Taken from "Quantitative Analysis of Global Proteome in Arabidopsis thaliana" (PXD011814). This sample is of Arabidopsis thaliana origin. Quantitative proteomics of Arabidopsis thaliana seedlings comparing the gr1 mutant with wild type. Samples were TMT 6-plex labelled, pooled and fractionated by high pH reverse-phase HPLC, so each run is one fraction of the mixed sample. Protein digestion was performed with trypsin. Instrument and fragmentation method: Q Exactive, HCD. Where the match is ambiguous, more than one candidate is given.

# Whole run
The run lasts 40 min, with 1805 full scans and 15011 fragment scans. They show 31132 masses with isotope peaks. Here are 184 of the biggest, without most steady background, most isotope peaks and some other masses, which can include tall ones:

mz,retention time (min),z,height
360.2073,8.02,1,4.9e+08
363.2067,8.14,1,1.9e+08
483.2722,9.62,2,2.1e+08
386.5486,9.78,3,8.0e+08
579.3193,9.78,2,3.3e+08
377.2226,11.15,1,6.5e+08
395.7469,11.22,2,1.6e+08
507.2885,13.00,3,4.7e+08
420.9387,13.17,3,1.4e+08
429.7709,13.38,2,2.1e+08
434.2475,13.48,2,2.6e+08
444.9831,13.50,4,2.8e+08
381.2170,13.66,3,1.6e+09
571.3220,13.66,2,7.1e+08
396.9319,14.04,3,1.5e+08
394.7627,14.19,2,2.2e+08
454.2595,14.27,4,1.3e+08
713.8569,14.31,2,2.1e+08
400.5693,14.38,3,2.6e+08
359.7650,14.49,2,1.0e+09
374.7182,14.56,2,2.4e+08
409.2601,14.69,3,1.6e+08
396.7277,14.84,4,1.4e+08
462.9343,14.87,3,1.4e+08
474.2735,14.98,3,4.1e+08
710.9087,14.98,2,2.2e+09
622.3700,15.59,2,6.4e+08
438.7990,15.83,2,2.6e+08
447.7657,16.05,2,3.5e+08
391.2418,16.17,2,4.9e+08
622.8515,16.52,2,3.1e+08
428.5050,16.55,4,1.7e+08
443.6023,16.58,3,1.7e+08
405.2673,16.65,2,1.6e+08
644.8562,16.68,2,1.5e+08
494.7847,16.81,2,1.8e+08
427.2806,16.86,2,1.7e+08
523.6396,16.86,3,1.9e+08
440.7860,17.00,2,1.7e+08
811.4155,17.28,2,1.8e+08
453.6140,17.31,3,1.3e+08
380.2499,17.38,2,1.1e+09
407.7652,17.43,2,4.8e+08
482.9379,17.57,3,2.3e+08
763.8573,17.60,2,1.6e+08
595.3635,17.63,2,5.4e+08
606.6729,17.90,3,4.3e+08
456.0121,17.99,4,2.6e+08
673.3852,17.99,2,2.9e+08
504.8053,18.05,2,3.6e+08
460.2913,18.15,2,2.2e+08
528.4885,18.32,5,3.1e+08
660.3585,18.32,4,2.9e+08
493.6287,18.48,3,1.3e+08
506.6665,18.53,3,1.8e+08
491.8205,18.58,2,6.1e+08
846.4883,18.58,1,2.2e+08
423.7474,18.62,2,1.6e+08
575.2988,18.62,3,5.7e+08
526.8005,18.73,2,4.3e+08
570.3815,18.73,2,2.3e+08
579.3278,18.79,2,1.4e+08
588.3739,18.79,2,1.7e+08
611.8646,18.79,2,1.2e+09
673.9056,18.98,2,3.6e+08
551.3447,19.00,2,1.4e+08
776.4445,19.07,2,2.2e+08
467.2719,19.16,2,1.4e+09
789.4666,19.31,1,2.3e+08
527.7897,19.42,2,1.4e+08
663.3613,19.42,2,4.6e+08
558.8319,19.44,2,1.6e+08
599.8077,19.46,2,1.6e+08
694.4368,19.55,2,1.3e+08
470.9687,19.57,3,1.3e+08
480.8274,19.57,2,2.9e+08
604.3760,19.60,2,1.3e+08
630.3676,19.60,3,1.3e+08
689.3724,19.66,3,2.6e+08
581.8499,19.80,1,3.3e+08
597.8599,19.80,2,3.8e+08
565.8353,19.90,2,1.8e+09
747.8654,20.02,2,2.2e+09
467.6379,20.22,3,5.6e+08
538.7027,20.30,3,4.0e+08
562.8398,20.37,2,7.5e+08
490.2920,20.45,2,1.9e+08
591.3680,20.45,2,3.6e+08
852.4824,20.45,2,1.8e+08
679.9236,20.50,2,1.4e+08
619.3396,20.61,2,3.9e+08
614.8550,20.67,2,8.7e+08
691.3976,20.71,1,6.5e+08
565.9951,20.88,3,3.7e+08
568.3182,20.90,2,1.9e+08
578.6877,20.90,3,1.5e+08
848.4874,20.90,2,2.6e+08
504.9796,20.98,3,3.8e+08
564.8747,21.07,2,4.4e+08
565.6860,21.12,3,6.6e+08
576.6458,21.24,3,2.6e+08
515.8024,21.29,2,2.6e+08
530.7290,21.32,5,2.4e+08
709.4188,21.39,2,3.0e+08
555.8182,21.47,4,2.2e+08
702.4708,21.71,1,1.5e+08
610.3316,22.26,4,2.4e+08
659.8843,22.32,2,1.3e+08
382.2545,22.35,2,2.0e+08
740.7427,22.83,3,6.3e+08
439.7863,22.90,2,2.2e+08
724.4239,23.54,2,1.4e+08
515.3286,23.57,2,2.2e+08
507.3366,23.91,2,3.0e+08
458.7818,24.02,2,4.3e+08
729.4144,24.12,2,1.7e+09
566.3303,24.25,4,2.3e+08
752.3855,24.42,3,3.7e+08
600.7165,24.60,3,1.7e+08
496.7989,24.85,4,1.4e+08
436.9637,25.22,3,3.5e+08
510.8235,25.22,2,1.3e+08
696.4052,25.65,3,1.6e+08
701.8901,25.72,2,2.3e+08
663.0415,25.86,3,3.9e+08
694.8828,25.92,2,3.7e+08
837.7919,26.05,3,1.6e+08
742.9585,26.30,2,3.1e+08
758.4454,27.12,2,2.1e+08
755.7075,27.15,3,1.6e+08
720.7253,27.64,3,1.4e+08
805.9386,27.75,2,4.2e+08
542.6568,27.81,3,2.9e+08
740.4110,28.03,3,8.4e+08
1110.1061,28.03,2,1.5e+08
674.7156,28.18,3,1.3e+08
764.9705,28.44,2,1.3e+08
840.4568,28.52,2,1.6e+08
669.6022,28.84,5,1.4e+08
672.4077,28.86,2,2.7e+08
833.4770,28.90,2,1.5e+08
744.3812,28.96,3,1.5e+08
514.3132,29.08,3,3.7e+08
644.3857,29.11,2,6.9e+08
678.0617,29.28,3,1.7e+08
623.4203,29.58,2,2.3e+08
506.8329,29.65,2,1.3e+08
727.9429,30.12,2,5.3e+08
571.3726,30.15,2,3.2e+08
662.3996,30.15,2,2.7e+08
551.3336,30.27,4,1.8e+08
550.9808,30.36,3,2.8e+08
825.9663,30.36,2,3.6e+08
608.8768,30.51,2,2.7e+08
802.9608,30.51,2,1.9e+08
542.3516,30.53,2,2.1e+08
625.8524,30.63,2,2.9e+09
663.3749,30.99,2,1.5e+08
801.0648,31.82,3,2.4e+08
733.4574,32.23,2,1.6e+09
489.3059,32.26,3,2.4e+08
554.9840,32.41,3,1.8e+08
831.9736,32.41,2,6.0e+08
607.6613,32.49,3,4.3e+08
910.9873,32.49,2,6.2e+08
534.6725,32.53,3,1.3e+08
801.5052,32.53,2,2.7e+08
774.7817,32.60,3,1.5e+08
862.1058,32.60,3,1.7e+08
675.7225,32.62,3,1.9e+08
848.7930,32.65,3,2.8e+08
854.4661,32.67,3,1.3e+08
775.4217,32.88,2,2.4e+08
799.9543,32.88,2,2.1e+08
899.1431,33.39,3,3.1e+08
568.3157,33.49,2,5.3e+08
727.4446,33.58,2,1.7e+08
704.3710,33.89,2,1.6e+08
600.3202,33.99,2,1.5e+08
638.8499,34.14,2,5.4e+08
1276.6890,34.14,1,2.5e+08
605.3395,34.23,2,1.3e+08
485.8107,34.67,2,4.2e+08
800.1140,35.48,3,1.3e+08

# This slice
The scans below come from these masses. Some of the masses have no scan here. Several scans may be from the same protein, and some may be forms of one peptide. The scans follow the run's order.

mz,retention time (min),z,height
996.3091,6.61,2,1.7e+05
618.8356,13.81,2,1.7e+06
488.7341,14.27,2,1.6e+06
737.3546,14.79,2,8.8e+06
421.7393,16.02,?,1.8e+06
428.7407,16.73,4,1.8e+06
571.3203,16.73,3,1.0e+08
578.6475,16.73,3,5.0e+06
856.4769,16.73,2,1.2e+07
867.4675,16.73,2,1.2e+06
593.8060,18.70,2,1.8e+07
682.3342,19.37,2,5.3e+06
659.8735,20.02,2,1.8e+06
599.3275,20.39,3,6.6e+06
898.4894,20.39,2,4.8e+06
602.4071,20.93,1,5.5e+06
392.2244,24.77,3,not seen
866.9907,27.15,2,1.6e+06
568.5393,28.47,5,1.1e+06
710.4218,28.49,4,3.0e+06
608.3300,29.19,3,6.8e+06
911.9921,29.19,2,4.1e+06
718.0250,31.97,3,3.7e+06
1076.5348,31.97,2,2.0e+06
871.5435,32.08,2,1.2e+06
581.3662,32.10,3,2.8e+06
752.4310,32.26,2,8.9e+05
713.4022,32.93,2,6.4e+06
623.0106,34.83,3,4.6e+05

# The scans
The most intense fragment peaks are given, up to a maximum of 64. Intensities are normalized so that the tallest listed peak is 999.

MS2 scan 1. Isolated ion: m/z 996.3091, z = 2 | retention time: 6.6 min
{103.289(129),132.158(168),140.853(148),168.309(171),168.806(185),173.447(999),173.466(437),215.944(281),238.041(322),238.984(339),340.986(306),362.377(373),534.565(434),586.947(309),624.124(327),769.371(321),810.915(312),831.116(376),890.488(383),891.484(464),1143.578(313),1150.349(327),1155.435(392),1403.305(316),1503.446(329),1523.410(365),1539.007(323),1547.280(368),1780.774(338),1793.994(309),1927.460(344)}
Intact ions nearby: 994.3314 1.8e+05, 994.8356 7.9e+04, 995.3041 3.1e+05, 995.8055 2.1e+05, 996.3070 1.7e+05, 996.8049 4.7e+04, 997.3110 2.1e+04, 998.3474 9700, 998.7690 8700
Proposed sequence: no confident match

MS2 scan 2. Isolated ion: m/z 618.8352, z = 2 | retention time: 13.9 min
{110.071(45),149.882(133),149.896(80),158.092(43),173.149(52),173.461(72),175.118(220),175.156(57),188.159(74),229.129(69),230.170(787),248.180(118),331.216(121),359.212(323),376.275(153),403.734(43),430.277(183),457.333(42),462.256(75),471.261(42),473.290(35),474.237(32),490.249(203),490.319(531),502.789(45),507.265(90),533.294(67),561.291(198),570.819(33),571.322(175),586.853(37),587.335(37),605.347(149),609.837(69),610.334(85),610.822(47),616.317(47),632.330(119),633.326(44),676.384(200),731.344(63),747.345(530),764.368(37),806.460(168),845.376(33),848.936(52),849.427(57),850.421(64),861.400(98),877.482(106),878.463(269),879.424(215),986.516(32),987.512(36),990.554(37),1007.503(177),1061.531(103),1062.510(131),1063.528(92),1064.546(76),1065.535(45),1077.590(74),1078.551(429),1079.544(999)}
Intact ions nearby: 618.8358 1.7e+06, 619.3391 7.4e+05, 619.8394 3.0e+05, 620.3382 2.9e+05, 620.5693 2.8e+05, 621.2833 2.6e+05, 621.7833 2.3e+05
Proposed sequence: (tmt)-EMAADNK(tmt), 0.99
From: Heat shock 70 kDa protein 9, mitochondrial (HSP70-9, Q8GUM2)
Annotation: {"cleaved tag": 230.17, "y_2": 490.32, "b_5": 747.35, "b_1": 359.21, "y_6": 878.46, "b_2": 490.25, "y_4": 676.38, "b_3": 561.29, "y_1": 376.28, "y_3": 605.35, "a_1": 331.22, "b_4": 632.33, "b_6": 861.40, "prec-H2O(2+)+i": 610.33, "a_2": 462.26, "prec-H2O(2+)": 609.84, "a_3": 533.29, "y_3-H2O": 587.34, "y_2-NH3": 473.29}

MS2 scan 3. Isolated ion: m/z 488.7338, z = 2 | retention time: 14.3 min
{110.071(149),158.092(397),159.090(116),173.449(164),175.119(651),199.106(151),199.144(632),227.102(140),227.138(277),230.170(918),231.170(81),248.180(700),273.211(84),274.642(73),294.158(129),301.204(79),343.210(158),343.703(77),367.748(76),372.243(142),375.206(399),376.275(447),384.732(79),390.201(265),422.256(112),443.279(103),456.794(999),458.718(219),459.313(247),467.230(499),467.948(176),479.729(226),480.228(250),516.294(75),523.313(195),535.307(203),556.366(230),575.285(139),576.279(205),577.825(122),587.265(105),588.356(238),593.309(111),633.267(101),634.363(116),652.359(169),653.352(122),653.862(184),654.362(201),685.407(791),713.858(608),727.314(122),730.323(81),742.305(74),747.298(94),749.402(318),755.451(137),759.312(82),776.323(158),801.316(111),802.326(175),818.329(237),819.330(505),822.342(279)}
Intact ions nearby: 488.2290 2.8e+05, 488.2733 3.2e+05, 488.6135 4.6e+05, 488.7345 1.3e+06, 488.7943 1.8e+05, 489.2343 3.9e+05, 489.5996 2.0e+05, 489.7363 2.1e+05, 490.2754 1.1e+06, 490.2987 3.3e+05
Proposed sequence: no confident match

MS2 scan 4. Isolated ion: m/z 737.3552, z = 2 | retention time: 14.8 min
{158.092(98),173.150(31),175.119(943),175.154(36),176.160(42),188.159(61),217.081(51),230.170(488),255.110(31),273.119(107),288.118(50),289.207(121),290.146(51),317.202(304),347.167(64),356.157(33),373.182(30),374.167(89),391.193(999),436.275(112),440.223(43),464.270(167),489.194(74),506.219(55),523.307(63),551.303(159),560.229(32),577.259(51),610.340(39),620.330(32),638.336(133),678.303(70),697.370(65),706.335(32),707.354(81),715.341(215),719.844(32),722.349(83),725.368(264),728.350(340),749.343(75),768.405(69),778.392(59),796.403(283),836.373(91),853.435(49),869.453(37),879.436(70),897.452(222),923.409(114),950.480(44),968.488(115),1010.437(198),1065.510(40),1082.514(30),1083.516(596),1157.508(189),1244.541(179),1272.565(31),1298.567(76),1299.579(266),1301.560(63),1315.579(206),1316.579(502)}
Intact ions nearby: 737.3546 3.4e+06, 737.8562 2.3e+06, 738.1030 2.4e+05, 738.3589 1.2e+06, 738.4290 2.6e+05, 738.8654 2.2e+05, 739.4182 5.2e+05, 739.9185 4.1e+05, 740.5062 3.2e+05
Proposed sequence: (tmt)-SFSSSATADTDR, 0.99
From: hypothetical protein (AT9943_LOCUS11870, A0A7G2ES73)
Annotation: {"y_3": 391.19, "y_1": 175.12, "b_9": 1083.52, "cleaved tag": 230.17, "prec-H2O(2+)": 728.35, "b_1": 317.20, "b_6": 796.40, "b_11": 1299.58, "b_5": 725.37, "b_7": 897.45, "y_10": 1010.44, "y_11": 1157.51, "b_2": 464.27, "b_3": 551.30, "b_4": 638.34, "a_1": 289.21, "b_8": 968.49, "y_9": 923.41, "a_2": 436.28, "y_2-NH3": 273.12, "y_1-NH3": 158.09, "y_8": 836.37, "y_3-NH3": 374.17, "b_5-H2O": 707.35, "y_7": 749.34, "y_4-NH3": 489.19, "b_7-H2O": 879.44, "y_6": 678.30, "a_6": 768.41, "a_5": 697.37, "a_3": 523.31, "b_6-H2O": 778.39, "y_4": 506.22, "y_2": 290.15, "internal DT": 217.08, "y_5": 577.26, "internal TAD": 288.12, "b_8-H2O": 950.48, "b_9-H2O": 1065.51, "a_4": 610.34, "a_7": 869.45, "y_5-NH3": 560.23, "b_4-H2O": 620.33, "y_3-H2O": 373.18}

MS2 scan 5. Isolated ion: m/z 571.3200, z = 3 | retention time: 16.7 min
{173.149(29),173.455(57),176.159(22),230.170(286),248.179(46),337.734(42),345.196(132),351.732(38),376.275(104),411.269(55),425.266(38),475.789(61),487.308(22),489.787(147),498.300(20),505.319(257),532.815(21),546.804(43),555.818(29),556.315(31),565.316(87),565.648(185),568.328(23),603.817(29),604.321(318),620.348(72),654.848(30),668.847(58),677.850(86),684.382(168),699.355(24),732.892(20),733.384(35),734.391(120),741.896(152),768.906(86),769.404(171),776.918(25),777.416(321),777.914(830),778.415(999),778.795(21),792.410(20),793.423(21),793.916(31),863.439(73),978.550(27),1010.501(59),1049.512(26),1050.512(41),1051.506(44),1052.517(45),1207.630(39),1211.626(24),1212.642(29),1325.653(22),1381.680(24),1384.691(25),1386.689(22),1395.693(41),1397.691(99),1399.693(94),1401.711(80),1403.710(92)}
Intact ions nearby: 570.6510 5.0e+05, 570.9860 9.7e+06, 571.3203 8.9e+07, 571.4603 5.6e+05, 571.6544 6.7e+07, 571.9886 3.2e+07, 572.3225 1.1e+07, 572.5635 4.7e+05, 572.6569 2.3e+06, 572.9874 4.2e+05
Proposed sequence: (tmt)-DK(tmt)FENDEK(tmt), 0.99
From: Small ribosomal subunit protein bTHXc (RPS31, O80439)
Annotation: {"b_6(2+)": 604.32, "cleaved tag": 230.17, "y_2": 505.32, "prec-NH3(3+)": 565.65, "y_7(2+)": 684.38, "b_4(2+)": 489.79, "b_1": 345.20, "y_4": 734.39, "y_1": 376.28, "prec-H2O(3+)": 565.32, "y_5": 863.44, "y_3": 620.35, "y_6": 1010.50, "b_7(2+)": 668.85, "b_5(2+)": 546.80, "b_6": 1207.63, "b_3(2+)": 425.27, "b_2(2+)": 351.73, "b_4": 978.55, "y_2-H2O": 487.31}

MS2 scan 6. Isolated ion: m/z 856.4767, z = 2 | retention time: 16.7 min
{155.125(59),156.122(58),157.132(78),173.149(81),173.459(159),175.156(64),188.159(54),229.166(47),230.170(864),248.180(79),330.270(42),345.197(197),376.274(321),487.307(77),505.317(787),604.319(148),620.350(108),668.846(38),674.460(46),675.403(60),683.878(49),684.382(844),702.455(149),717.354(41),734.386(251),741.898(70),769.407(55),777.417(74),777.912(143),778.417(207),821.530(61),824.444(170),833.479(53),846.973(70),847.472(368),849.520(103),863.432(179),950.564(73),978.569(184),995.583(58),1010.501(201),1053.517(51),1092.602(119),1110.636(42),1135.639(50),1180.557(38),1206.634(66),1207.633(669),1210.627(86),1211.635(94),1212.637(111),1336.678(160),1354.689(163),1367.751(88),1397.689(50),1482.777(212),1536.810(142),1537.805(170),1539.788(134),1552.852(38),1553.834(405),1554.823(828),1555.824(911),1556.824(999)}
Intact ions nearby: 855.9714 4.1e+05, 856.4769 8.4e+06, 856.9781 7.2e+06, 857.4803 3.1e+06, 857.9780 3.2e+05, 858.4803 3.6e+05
The same neutral mass as scan 5, at another charge and at about the same time. Shared peaks include scan 5's b_7(2+), y_1, y_2, y_3, y_4, y_5, y_6 and y_7(2+).
Proposed sequence: (tmt)-DK(tmt)FENDEK(tmt), 0.99
From: Small ribosomal subunit protein bTHXc (RPS31, O80439)
Annotation: {"cleaved tag": 230.17, "y_7(2+)": 684.38, "y_2": 505.32, "b_6": 1207.63, "prec-H2O(2+)": 847.47, "y_1": 376.27, "y_4": 734.39, "y_6": 1010.50, "b_1": 345.20, "b_4": 978.57, "y_5": 863.43, "b_7": 1336.68, "b_2": 702.46, "b_6(2+)": 604.32, "b_5": 1092.60, "y_3": 620.35, "b_3": 849.52, "y_7": 1367.75, "y_2-H2O": 487.31, "a_4": 950.56, "a_3": 821.53, "a_2": 674.46, "y_4-NH3": 717.35, "b_7(2+)": 668.85}

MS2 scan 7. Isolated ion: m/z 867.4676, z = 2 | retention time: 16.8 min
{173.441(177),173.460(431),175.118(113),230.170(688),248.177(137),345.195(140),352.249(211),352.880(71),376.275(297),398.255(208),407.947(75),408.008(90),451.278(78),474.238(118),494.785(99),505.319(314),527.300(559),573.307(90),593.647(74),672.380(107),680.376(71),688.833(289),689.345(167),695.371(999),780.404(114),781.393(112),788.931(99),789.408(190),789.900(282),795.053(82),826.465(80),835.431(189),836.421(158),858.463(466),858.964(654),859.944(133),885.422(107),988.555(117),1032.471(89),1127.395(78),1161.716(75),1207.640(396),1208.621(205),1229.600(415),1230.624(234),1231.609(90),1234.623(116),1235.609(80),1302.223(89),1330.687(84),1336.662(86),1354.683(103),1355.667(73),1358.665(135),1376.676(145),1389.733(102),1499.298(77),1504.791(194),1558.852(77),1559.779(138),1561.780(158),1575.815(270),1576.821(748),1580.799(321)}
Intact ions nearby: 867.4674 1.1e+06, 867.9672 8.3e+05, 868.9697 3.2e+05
Against scan 6, the neutral mass is about 21.98 Da heavier. Recurring here: scan 6's b_1, b_6 and y_1. Moved by the same mass: scan 6's b_7 to 1358.67, y_2 to 527.30, y_5 to 885.42, y_6 to 1032.47, y_7 to 1389.73.
Proposed sequence: (tmt)-DK(tmt)FENDEK(tmt) + a sodium ion in place of a proton (+21.982 Da) (site open), 0.90
From: Small ribosomal subunit protein bTHXc (RPS31, O80439)
Annotation: {"y_7(2+)": 695.37, "cleaved tag": 230.17, "prec-NH3(2+)": 858.96, "y_2": 527.30, "prec-H2O(2+)": 858.46, "b_6": 1207.64, "y_1": 376.28, "b_1": 345.20, "b_7": 1358.67, "y_5": 885.42, "y_7": 1389.73, "y_6": 1032.47}

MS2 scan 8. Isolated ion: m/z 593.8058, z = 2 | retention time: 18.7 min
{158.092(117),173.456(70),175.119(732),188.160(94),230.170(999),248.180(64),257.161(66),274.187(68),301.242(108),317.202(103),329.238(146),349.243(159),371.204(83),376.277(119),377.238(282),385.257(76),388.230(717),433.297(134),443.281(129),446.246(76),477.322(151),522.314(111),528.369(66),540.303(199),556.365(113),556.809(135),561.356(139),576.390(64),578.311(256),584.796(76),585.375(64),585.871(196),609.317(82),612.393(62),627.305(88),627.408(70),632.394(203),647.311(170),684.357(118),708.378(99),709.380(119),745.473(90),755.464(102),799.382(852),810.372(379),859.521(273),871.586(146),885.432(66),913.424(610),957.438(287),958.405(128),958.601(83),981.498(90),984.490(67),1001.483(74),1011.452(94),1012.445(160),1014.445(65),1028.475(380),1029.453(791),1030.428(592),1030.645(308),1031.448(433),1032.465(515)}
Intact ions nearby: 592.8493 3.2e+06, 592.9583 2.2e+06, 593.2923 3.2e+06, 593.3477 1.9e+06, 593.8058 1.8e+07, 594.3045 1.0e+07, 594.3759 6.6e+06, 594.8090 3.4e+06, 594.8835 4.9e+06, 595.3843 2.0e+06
Proposed sequence: (tmt)-FYSGDNVR, 0.99
From: Outer envelope pore protein 24B, chloroplastic (OEP24B, Q8H0Y1)
Annotation: {"cleaved tag": 230.17, "b_5": 799.38, "y_1": 175.12, "y_3": 388.23, "b_6": 913.42, "y_7": 810.37, "b_1": 377.24, "b_2": 540.30, "y_6": 647.31, "a_1": 349.24, "b_4": 684.36, "y_1-NH3": 158.09, "y_3-NH3": 371.20, "b_3-H2O": 609.32, "prec-H2O(2+)": 584.80, "y_2": 274.19, "a_6": 885.43, "y_2-NH3": 257.16}
Probable second peptide in the scan: (tmt)-VNLAQGK(tmt) (2+), giving y_1 376.28, y_2 433.30, b_2 443.28, b_3 556.37, y_3 561.36, y_4 632.39, y_5 745.47, b_5 755.46, y_6 859.52

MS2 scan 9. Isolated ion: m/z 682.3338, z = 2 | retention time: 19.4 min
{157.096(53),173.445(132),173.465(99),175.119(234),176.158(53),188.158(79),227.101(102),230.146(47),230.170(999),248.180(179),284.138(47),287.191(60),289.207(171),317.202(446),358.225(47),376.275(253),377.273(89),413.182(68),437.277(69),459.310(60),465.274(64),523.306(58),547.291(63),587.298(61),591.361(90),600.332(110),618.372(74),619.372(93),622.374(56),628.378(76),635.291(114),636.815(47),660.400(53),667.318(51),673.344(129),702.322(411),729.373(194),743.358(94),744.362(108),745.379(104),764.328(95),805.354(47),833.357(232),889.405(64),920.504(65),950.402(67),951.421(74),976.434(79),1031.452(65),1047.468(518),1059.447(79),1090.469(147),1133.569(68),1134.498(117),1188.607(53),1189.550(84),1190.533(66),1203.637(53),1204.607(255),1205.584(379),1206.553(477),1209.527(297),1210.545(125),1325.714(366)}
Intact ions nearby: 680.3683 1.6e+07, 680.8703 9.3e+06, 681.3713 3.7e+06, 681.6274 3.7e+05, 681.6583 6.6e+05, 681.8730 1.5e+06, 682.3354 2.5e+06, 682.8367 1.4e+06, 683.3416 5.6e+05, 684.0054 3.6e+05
Proposed sequence: (tmt)-SPWEC(cam)SNVR, 0.99
From: hypothetical protein (At3g62110, A0A654FJY5)
Annotation: {"cleaved tag": 230.17, "y_8": 1047.47, "b_1": 317.20, "y_1": 175.12, "b_4": 729.37, "a_1": 289.21, "b_7": 1090.47, "y_5": 635.29, "b_3": 600.33, "y_6": 764.33, "b_8": 1189.55, "b_6": 976.43, "internal PWE": 413.18, "y_7": 950.40, "b_5": 889.41}

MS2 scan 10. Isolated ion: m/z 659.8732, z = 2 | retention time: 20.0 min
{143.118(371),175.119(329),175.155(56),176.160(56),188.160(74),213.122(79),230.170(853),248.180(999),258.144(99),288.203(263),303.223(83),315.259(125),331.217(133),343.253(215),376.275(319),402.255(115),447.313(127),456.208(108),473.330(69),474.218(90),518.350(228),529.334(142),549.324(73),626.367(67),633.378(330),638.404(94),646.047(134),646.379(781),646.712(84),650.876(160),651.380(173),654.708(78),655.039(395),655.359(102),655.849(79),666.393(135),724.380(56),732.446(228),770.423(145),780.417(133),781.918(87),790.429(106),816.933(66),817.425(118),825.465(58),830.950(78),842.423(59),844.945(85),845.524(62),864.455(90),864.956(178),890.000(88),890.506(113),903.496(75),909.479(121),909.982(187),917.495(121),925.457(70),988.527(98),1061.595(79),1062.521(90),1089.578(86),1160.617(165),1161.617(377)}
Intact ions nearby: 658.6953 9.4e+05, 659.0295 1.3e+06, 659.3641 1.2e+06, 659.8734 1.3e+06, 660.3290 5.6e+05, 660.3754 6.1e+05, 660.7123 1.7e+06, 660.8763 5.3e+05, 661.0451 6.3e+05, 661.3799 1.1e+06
Proposed sequence: (tmt)-TAFGSSYK(tmt), 0.90
From: Cytochrome P450 72A15 (CYP72A15, Q9LUC5) (or a close relative)
Annotation: {"cleaved tag": 230.17, "y_1": 376.28, "prec-H2O(2+)+i": 651.38, "prec-H2O(2+)": 650.88, "y_5": 770.42, "b_1": 331.22, "b_6": 780.42, "y_6": 917.50, "b_2": 402.26, "y_7": 988.53, "a_1": 303.22, "b_3": 549.32, "b_7-H2O": 925.46, "y_3": 626.37}

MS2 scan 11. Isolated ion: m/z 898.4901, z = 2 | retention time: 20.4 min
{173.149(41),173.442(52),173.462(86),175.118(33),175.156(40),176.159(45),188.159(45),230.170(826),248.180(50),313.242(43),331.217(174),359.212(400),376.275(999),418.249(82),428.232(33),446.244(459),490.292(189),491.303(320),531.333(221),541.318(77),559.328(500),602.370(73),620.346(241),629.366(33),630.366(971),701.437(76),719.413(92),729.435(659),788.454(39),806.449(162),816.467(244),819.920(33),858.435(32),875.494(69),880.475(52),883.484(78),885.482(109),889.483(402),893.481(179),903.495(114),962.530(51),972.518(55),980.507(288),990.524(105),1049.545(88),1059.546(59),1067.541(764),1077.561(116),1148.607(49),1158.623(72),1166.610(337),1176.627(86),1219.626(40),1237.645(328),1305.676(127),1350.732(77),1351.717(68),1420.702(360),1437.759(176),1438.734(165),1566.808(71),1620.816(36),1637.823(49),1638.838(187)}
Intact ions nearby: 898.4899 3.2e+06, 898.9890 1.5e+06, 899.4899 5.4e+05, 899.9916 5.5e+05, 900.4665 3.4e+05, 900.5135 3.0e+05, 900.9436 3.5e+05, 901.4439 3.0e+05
Proposed sequence: (tmt)-ESLAVSSSSVEDK(tmt), 0.99
From: Indole-3-glycerol phosphate synthase, chloroplastic (IGPS, P49572)
Annotation: {"y_1": 376.28, "b_4": 630.37, "cleaved tag": 230.17, "y_8": 1067.54, "b_5": 729.44, "b_3": 559.33, "b_2": 446.24, "prec-H2O(2+)": 889.48, "b_1": 359.21, "b_12": 1420.70, "y_9": 1166.61, "y_10": 1237.65, "y_2": 491.30, "y_7": 980.51, "b_6": 816.47, "y_3": 620.35, "a_3": 531.33, "y_6": 893.48, "y_12": 1437.76, "a_1": 331.22, "y_5": 806.45, "b_11": 1305.68, "b_9": 1077.56, "b_7": 903.50, "b_7-H2O": 885.48, "b_8": 990.52, "y_4": 719.41, "b_10": 1176.63, "a_2": 418.25, "b_3-H2O": 541.32, "y_11": 1350.73, "a_5": 701.44, "a_4": 602.37, "b_10-H2O": 1158.62, "b_9-H2O": 1059.55, "b_8-H2O": 972.52, "a_8": 962.53, "y_9-H2O": 1148.61, "y_10-H2O": 1219.63, "b_2-H2O": 428.23}

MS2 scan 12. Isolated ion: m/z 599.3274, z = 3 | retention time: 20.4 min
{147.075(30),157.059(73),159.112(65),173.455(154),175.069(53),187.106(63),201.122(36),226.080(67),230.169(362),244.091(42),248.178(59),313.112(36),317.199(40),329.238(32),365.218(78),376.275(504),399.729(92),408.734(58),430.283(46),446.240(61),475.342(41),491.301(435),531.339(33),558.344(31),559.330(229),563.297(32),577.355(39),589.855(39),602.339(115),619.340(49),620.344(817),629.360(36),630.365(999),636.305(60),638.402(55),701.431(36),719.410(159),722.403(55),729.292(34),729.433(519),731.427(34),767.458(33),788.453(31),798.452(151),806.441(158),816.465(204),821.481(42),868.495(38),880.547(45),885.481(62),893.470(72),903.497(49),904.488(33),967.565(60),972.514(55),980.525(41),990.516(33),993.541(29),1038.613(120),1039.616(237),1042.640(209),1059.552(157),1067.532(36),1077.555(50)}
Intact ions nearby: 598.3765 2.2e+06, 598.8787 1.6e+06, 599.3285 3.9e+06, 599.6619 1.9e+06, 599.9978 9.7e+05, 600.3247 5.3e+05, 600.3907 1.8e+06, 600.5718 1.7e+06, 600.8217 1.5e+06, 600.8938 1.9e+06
Same neutral mass as scan 11, at another charge and at about the same time. Recurring here: that scan's y_1, y_2, y_3, y_4, y_5, y_6, y_7 and y_8.
Proposed sequence: (tmt)-ESLAVSSSSVEDK(tmt), 0.98
From: Indole-3-glycerol phosphate synthase, chloroplastic (IGPS, P49572)
Annotation: {"b_4": 630.37, "y_3": 620.34, "b_5": 729.43, "y_1": 376.28, "y_2": 491.30, "cleaved tag": 230.17, "b_3": 559.33, "b_6": 816.47, "y_4": 719.41, "y_5": 806.44, "b_9-H2O": 1059.55, "b_6-H2O": 798.45, "y_3-H2O": 602.34, "internal SS-H2O": 157.06, "y_6": 893.47, "internal VS-CO": 159.11, "internal VS": 187.11, "b_7-H2O": 885.48, "b_2": 446.24, "b_8-H2O": 972.51, "internal SS": 175.07, "b_9": 1077.56, "b_7": 903.50, "y_7": 980.53, "y_8": 1067.53, "internal SL": 201.12, "b_8": 990.52, "a_3": 531.34, "internal SS-CO": 147.08}

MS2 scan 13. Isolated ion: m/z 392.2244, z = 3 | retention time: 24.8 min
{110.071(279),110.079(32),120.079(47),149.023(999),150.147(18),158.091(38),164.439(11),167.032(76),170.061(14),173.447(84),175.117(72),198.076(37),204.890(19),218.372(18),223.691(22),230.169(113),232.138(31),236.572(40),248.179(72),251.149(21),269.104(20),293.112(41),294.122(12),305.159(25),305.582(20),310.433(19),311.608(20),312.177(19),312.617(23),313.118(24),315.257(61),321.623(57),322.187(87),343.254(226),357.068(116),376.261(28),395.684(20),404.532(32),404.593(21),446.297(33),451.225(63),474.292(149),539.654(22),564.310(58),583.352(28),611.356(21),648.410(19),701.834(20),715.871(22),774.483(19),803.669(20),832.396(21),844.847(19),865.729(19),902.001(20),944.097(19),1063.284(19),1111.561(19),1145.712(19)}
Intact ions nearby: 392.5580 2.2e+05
Proposed sequence: (tmt)-LMHLEFR, 0.90
From: tRNA (guanine(10)-N(2))-methyltransferase (At3g26410, A0A5S9XFT6)
Annotation: {"immonium H": 110.07, "b_1": 343.25, "b_2": 474.29, "cleaved tag": 230.17, "y_2": 322.19, "y_1": 175.12, "y_3": 451.23, "a_1": 315.26, "y_4": 564.31, "immonium F": 120.08, "y_1-NH3": 158.09, "a_2": 446.30, "a_3": 583.35, "y_2-NH3": 305.16, "y_6": 832.40, "b_3": 611.36}

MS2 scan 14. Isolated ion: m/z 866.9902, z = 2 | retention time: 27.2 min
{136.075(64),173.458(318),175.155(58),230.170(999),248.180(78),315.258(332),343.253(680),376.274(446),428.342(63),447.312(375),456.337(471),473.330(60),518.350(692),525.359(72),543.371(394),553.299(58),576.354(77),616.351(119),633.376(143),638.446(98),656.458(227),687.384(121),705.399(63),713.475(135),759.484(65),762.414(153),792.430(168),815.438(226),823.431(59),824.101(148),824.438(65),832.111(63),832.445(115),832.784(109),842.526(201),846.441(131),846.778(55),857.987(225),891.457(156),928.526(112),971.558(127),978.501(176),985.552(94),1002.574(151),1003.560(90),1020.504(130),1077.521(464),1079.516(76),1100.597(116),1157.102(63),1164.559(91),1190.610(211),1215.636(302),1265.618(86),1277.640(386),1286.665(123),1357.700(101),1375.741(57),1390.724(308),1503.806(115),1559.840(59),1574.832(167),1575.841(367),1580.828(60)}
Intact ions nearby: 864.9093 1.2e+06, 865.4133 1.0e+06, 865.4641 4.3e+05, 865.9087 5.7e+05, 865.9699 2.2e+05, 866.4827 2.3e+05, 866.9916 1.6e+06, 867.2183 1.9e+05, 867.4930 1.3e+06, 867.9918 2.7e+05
Proposed sequence: (tmt)-ILSLGEEEDAAK(tmt), 0.99
From: DNA polymerase alpha subunit B (Q9FXC8)
Annotation: {"cleaved tag": 230.17, "y_3": 518.35, "b_1": 343.25, "b_2": 456.34, "y_8": 1077.52, "y_1": 376.27, "b_3": 543.37, "y_10": 1277.64, "y_2": 447.31, "a_1": 315.26, "y_11": 1390.72, "b_9": 1215.64, "b_4": 656.46, "prec-H2O(2+)": 857.99, "y_9": 1190.61, "b_6": 842.53, "y_6": 891.46, "y_5": 762.41, "y_4": 633.38, "b_5": 713.48, "y_7": 1020.50, "b_7": 971.56, "b_10": 1286.67, "y_4-NH3": 616.35, "b_8": 1100.60, "b_11": 1357.70, "b_4-H2O": 638.45, "b_3-H2O": 525.36, "a_2": 428.34}

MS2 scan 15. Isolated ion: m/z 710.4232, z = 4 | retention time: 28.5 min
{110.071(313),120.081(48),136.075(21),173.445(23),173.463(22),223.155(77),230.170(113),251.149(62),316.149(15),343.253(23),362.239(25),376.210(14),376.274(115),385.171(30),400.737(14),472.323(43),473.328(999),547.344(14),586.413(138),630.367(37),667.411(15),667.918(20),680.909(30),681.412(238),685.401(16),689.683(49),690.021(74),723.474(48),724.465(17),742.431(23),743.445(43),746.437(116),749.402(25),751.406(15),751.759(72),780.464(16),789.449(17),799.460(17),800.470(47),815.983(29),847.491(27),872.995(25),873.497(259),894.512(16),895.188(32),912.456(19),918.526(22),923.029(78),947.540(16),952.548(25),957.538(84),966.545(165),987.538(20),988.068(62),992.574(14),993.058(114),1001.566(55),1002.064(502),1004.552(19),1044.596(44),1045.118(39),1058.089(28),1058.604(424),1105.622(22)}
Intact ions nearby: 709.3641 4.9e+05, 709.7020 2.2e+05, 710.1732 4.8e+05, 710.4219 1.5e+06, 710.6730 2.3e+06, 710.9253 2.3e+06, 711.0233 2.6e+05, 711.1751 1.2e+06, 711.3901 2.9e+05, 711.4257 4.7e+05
Proposed sequence: (tmt)-LEGTIGFGK(tmt)PTADVSAIHIPK(tmt), 0.99
From: Water stress and hypersensitive response domain-containing protein (AXX17_At2g41600, A0A178VUS5)
Annotation: {"y_2": 473.33, "b_16(2+)": 1002.06, "b_17(2+)": 1058.60, "immonium H": 110.07, "b_13(2+)": 873.50, "b_9(2+)": 681.41, "b_15(2+)": 966.55, "y_3": 586.41, "y_1": 376.27, "b_16-H2O(2+)": 993.06, "cleaved tag": 230.17, "b_15-H2O(2+)": 957.54, "b_14(2+)": 923.03, "internal IH-CO": 223.16, "b_18(3+)": 751.76, "internal IH": 251.15, "immonium F": 120.08, "y_4": 723.47, "b_6": 800.47, "b_5": 743.45, "b_4": 630.37, "internal PTAD": 385.17, "b_12(2+)": 815.98, "y_4(2+)": 362.24, "b_1": 343.25, "b_8": 1004.55, "b_19(3+)": 789.45, "b_7": 947.54, "b_11(2+)": 780.46, "y_8(2+)": 547.34}

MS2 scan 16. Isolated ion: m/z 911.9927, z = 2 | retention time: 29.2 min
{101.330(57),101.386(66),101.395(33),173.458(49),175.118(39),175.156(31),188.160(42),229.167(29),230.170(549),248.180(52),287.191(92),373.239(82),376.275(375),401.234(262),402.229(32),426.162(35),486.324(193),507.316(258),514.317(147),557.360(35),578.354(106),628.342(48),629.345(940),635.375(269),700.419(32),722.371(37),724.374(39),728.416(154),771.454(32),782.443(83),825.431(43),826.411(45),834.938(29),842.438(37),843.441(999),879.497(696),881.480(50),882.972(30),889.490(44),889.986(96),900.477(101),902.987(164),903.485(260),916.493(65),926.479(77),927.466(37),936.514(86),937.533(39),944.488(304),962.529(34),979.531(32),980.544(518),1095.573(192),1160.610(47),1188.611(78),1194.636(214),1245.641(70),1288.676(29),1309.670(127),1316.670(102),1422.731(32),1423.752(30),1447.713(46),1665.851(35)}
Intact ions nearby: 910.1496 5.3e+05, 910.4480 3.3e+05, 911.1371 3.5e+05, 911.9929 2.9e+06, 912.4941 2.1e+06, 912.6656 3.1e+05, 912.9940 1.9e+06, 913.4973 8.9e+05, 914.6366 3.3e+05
Proposed sequence: (tmt)-GNIDVDTPFGAMK(tmt), 0.99
From: Water stress and hypersensitive response domain-containing protein (AXX17_At2g41600, A0A178VUS5)
Annotation: {"b_6": 843.44, "b_4": 629.35, "y_6": 879.50, "cleaved tag": 230.17, "y_7": 980.54, "y_1": 376.28, "b_7": 944.49, "y_4": 635.38, "b_2": 401.23, "prec-NH3(2+)": 903.49, "y_2": 507.32, "y_9": 1194.64, "a_3": 486.32, "y_8": 1095.57, "prec-H2O(2+)": 902.99, "b_5": 728.42, "b_3": 514.32, "y_10": 1309.67, "y_3": 578.35, "b_11": 1316.67, "b_1": 287.19, "y_5": 782.44, "a_2": 373.24, "b_9": 1188.61, "b_7-H2O": 926.48, "b_10": 1245.64, "a_7": 916.49, "a_9": 1160.61, "b_12": 1447.71, "b_6-NH3": 826.41, "b_6-H2O": 825.43, "b_7-NH3": 927.47, "y_7-H2O": 962.53, "a_5": 700.42, "a_11": 1288.68}

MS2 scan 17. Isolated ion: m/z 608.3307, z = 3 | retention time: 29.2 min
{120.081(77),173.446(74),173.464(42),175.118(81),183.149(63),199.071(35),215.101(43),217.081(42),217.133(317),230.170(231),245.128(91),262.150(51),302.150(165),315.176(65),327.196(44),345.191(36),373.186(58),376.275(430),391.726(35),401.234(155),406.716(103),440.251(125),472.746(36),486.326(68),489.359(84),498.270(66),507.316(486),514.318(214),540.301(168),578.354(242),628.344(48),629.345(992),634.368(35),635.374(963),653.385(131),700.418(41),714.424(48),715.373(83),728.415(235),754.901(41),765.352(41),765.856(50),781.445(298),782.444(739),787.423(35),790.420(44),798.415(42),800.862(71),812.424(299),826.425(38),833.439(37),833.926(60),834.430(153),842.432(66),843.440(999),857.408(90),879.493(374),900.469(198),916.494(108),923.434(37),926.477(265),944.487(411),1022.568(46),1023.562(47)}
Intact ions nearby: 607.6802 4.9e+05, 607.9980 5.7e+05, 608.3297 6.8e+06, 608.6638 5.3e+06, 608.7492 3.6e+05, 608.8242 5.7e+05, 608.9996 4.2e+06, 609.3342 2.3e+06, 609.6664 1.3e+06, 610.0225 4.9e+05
Same neutral mass as scan 16, at another charge and at about the same time. Recurring here: scan 16's b_6, b_7, y_1, y_2, y_3, y_4, y_5 and y_6.
Proposed sequence: (tmt)-GNIDVDTPFGAMK(tmt), 0.99
From: Water stress and hypersensitive response domain-containing protein (AXX17_At2g41600, A0A178VUS5)
Annotation: {"b_6": 843.44, "b_4": 629.35, "y_4": 635.37, "y_5": 782.44, "y_2": 507.32, "y_1": 376.28, "b_7": 944.49, "y_6": 879.49, "internal PF-CO": 217.13, "b_7-H2O": 926.48, "y_3": 578.35, "b_5": 728.42, "cleaved tag": 230.17, "b_3": 514.32, "internal PFG": 302.15, "b_2": 401.23, "y_6(2+)": 440.25, "a_7": 916.49, "internal PF": 245.13, "immonium F": 120.08, "a_3": 486.33, "internal PFGA": 373.19, "internal DV": 215.10, "internal DT": 217.08, "a_5": 700.42, "internal DT-H2O": 199.07, "y_5(2+)": 391.73}

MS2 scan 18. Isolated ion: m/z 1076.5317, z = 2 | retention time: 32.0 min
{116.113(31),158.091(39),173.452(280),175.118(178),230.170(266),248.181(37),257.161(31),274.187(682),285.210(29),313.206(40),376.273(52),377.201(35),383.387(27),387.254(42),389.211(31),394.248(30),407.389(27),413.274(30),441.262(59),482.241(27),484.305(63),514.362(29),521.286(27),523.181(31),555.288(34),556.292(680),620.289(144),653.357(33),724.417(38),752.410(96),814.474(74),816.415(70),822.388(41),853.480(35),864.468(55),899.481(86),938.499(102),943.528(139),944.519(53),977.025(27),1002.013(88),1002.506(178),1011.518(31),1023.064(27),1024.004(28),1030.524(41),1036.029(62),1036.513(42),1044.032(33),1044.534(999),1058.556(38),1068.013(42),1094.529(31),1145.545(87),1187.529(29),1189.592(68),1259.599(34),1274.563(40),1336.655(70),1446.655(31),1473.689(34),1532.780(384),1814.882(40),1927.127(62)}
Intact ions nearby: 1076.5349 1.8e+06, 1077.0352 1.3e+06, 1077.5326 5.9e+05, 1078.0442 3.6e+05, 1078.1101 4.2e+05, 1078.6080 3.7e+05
Proposed sequence: (tmt)-M(ox)QDPVFMDEAQLIDVR, 0.99
From: Rhodanese-like/PpiC domain-containing protein 12, chloroplastic (At5g19370, Q93WI0)
Annotation: {"prec-CH4SO(2+)": 1044.53, "y_2": 274.19, "b_3-CH4SO": 556.29, "y_13": 1532.78, "cleaved tag": 230.17, "y_1": 175.12, "b_3": 620.29, "y_8": 943.53, "b_5-CH4SO": 752.41, "b_8-CH4SO": 1145.55, "b_6-CH4SO": 899.48, "y_7": 814.47, "y_11": 1336.66, "b_5": 816.42, "y_10": 1189.59, "b_2-CH4SO": 441.26, "prec-NH3(2+)": 1068.01, "b_7-CH4SO": 1030.52, "b_14-CH4SO": 1814.88, "y_1-NH3": 158.09, "y_9": 1058.56, "b_1": 377.20, "b_11-CH4SO": 1473.69, "y_2-NH3": 257.16, "y_3": 389.21, "internal FMDE": 523.18, "b_7": 1094.53}

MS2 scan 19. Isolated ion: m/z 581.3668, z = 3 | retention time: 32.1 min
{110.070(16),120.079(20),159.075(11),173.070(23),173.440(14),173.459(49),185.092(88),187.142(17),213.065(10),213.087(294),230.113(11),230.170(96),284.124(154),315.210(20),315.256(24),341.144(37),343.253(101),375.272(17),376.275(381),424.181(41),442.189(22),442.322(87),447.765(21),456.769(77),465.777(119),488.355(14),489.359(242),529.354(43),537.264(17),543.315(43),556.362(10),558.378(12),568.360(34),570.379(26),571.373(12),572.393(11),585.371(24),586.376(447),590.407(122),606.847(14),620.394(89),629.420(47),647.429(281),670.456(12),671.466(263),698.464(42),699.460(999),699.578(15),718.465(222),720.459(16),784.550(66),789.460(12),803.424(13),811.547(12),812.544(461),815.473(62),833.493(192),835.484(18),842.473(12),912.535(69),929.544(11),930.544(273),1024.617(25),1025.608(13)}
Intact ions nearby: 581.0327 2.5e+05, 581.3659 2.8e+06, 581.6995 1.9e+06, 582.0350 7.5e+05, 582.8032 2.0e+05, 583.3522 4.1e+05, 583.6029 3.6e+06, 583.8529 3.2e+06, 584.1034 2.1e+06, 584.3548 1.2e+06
Proposed sequence: (tmt)-LVSGLIPDAGTLK(tmt), 0.99
From: Water stress and hypersensitive response domain-containing protein (AXX17_At2g41600, A0A178VUS5)
Annotation: {"b_5": 699.46, "b_6": 812.54, "b_4": 586.38, "y_1": 376.28, "internal PD": 213.09, "y_4": 647.43, "y_7": 930.54, "a_5": 671.47, "y_2": 489.36, "y_5": 718.47, "y_6": 833.49, "internal PDA": 284.12, "y_3": 590.41, "y_7(2+)": 465.78, "b_1": 343.25, "cleaved tag": 230.17, "internal PD-CO": 185.09, "b_2": 442.32, "y_7-H2O(2+)": 456.77, "y_7-H2O": 912.54, "a_6": 784.55, "y_4-H2O": 629.42, "b_3": 529.35, "internal PDAG": 341.14, "b_4-H2O": 568.36, "b_8": 1024.62, "a_1": 315.26, "y_4-H2O(2+)": 315.21, "a_4": 558.38, "internal AGT": 230.11, "y_3-H2O": 572.39, "internal GT": 159.08}

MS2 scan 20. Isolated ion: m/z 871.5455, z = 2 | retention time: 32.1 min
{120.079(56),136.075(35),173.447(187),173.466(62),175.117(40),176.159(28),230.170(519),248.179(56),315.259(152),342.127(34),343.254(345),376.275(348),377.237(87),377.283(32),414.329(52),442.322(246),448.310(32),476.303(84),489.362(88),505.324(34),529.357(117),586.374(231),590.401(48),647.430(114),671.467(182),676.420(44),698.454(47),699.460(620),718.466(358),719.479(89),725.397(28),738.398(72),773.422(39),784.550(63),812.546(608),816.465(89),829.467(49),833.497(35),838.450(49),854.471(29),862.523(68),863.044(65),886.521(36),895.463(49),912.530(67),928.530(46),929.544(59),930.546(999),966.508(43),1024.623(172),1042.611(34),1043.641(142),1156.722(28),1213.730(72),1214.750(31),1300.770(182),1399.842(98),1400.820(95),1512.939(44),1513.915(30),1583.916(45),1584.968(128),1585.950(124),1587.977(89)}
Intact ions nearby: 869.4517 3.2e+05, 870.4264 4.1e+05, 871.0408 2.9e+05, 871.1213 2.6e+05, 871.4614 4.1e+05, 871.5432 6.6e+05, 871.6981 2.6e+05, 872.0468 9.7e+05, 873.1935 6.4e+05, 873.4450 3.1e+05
Same neutral mass as scan 19, at another charge and at about the same time. The peaks in common include scan 19's b_8, y_1, y_2, y_3, y_4, y_5, y_6 and y_7.
Proposed sequence: (tmt)-LVSGLIPDAGTLK(tmt), 0.99
From: Water stress and hypersensitive response domain-containing protein (AXX17_At2g41600, A0A178VUS5)
Annotation: {"y_7": 930.55, "b_5": 699.46, "b_6": 812.55, "cleaved tag": 230.17, "y_5": 718.47, "y_1": 376.28, "b_1": 343.25, "b_2": 442.32, "b_4": 586.37, "a_5": 671.47, "y_11": 1300.77, "b_8": 1024.62, "a_1": 315.26, "y_8": 1043.64, "b_3": 529.36, "y_4": 647.43, "y_12": 1399.84, "y_6-NH3": 816.47, "y_2": 489.36, "y_10": 1213.73, "y_7-H2O": 912.53, "prec-NH3(2+)": 863.04, "a_6": 784.55, "a_2": 414.33, "y_3": 590.40, "y_6": 833.50, "y_9": 1156.72}

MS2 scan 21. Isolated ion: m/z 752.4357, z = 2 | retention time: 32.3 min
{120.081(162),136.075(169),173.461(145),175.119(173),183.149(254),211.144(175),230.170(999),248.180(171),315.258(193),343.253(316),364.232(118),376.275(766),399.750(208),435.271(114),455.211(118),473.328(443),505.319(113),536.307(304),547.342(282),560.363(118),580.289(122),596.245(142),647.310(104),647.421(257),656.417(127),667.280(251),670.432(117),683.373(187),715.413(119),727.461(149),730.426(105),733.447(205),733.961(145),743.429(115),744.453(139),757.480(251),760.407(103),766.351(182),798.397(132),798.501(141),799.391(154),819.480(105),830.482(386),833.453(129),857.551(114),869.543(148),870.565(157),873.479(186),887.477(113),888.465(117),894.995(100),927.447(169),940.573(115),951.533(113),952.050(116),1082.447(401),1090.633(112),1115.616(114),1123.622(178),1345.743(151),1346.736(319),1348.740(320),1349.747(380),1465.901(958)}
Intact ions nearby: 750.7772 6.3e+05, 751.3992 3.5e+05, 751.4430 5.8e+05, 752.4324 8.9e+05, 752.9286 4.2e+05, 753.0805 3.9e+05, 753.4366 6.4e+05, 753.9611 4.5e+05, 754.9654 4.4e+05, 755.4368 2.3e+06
Proposed sequence: (tmt)-STNDLLLELTR, 0.45
From: Protein SWEETIE (SWEETIE, F4HRS2), if the peptide is right
Annotation: {"cleaved tag": 230.17, "b_6": 873.48, "y_1": 175.12, "y_6": 744.45, "prec-H2O(2+)": 743.43, "b_8": 1115.62, "y_7": 857.55, "b_4": 647.31, "b_5": 760.41}

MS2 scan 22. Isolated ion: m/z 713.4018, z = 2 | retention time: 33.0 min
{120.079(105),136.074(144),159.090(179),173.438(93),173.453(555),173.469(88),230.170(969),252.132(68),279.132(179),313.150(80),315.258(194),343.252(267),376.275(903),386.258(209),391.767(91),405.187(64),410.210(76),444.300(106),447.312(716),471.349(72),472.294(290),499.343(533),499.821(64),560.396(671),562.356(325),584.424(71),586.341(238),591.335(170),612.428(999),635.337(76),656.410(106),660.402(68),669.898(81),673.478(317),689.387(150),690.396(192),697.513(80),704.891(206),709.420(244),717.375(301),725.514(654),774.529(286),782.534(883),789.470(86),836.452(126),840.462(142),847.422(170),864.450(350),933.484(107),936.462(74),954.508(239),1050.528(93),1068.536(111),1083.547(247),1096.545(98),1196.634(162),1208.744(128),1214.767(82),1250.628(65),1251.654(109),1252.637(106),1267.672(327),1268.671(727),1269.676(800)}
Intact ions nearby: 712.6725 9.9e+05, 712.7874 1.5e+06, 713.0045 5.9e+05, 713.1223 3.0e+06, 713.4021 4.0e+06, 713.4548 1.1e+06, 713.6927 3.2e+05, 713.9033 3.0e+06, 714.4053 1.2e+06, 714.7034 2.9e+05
Proposed sequence: (tmt)-LENMFWK(tmt), 0.99
From: hypothetical protein (At3g11800, A0A5S9XBU1)
Annotation: {"cleaved tag": 230.17, "y_1": 376.28, "b_5": 864.45, "y_2": 562.36, "b_4": 717.38, "b_2": 472.29, "b_1": 343.25, "y_6": 1083.55, "y_3": 709.42, "y_5": 954.51, "b_3": 586.34, "prec-NH3(2+)": 704.89, "a_1": 315.26, "immonium W": 159.09, "b_5-NH3": 847.42, "a_4": 689.39, "y_4": 840.46, "a_5": 836.45, "a_2": 444.30, "immonium F": 120.08, "b_6": 1050.53}

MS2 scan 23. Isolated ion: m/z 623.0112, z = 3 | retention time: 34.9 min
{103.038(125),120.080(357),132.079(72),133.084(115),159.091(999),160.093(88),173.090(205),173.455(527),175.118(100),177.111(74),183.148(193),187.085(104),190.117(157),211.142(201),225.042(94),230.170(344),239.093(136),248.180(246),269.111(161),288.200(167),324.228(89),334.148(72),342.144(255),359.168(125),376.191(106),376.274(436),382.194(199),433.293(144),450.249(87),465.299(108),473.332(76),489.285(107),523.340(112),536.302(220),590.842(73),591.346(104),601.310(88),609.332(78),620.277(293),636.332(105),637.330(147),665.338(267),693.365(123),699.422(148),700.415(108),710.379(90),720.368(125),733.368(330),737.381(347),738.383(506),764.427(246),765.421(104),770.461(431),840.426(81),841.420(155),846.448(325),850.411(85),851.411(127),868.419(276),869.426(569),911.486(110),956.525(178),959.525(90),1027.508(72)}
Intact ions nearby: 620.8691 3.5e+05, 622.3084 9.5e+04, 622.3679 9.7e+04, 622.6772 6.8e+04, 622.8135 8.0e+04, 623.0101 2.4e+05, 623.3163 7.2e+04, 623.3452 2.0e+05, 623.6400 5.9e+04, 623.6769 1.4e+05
Proposed sequence: (tmt)-TASPLAWFVEC(cam)K(tmt), 0.95
From: non-specific serine/threonine protein kinase (AT9943_LOCUS13817, A0A7G2EUD6)
Annotation: {"immonium W": 159.09, "y_1": 376.27, "b_6": 770.46, "immonium F": 120.08, "cleaved tag": 230.17, "y_3": 665.34, "y_4": 764.43, "y_2": 536.30, "b_7": 956.53, "b_5": 699.42, "y_5": 911.49, "b_3": 489.29, "immonium W+i": 160.09}

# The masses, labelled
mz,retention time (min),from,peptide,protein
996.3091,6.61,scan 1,unknown,-
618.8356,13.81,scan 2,(tmt)-EMAADNK(tmt),HSP70-9
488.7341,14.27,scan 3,unknown,-
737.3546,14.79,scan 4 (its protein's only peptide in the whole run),(tmt)-SFSSSATADTDR,hypothetical protein (A0A7G2ES73) (rests on one peptide)
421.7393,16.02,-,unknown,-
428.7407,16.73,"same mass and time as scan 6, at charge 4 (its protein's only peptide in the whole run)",(tmt)-DK(tmt)FENDEK(tmt),RPS31 (rests on one peptide)
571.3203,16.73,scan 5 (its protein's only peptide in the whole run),(tmt)-DK(tmt)FENDEK(tmt),RPS31 (rests on one peptide)
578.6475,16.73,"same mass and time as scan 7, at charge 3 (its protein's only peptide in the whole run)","(tmt)-DK(tmt)FENDEK(tmt) plus a sodium ion in place of a proton (+21.982 Da), site not determined",RPS31 (rests on one peptide)
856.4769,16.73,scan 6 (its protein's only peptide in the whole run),(tmt)-DK(tmt)FENDEK(tmt),RPS31 (rests on one peptide)
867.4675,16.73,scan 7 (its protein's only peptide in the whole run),"(tmt)-DK(tmt)FENDEK(tmt) plus a sodium ion in place of a proton (+21.982 Da), site not determined",RPS31 (rests on one peptide)
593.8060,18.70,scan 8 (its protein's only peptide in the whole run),(tmt)-FYSGDNVR,OEP24B (rests on one peptide)
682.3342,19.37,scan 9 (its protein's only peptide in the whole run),(tmt)-SPWEC(cam)SNVR,hypothetical protein (A0A654FJY5) (rests on one peptide)
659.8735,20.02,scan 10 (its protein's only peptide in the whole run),(tmt)-TAFGSSYK(tmt),CYP72A15 (or a close relative) (rests on one peptide)
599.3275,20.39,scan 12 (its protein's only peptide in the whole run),(tmt)-ESLAVSSSSVEDK(tmt),IGPS (rests on one peptide)
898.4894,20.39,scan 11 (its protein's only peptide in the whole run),(tmt)-ESLAVSSSSVEDK(tmt),IGPS (rests on one peptide)
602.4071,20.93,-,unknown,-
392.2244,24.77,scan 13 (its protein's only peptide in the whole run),(tmt)-LMHLEFR,tRNA (guanine(10)-N(2))-methyltransferase (A0A5S9XFT6) (rests on one peptide)
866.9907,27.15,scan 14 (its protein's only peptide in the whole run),(tmt)-ILSLGEEEDAAK(tmt),DNA polymerase alpha subunit B (Q9FXC8) (rests on one peptide)
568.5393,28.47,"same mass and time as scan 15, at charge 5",(tmt)-LEGTIGFGK(tmt)PTADVSAIHIPK(tmt),Water stress and hypersensitive response domain-containing protein (A0A178VUS5)
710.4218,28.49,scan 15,(tmt)-LEGTIGFGK(tmt)PTADVSAIHIPK(tmt),Water stress and hypersensitive response domain-containing protein (A0A178VUS5)
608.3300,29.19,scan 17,(tmt)-GNIDVDTPFGAMK(tmt),Water stress and hypersensitive response domain-containing protein (A0A178VUS5)
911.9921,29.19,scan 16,(tmt)-GNIDVDTPFGAMK(tmt),Water stress and hypersensitive response domain-containing protein (A0A178VUS5)
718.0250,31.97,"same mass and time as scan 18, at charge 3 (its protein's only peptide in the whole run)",(tmt)-M(ox)QDPVFMDEAQLIDVR,At5g19370 (rests on one peptide)
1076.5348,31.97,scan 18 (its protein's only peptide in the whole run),(tmt)-M(ox)QDPVFMDEAQLIDVR,At5g19370 (rests on one peptide)
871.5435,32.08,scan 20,(tmt)-LVSGLIPDAGTLK(tmt),Water stress and hypersensitive response domain-containing protein (A0A178VUS5)
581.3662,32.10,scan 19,(tmt)-LVSGLIPDAGTLK(tmt),Water stress and hypersensitive response domain-containing protein (A0A178VUS5)
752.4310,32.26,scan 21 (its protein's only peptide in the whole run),(tmt)-STNDLLLELTR (only a guess),"SWEETIE, if the peptide is right (rests on one peptide)"
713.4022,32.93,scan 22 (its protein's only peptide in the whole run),(tmt)-LENMFWK(tmt),hypothetical protein (A0A5S9XBU1) (rests on one peptide)
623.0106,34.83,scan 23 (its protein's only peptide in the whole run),(tmt)-TASPLAWFVEC(cam)K(tmt),non-specific serine/threonine protein kinase (A0A7G2EUD6) (rests on one peptide)

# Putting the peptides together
- Scans 15, 16, 17, 19 and 20: 3 peptides of Water stress and hypersensitive response domain-containing protein (AXX17_At2g41600, A0A178VUS5). These scans cover residues 57-77, 115-127 and 290-302 of its 325 residues.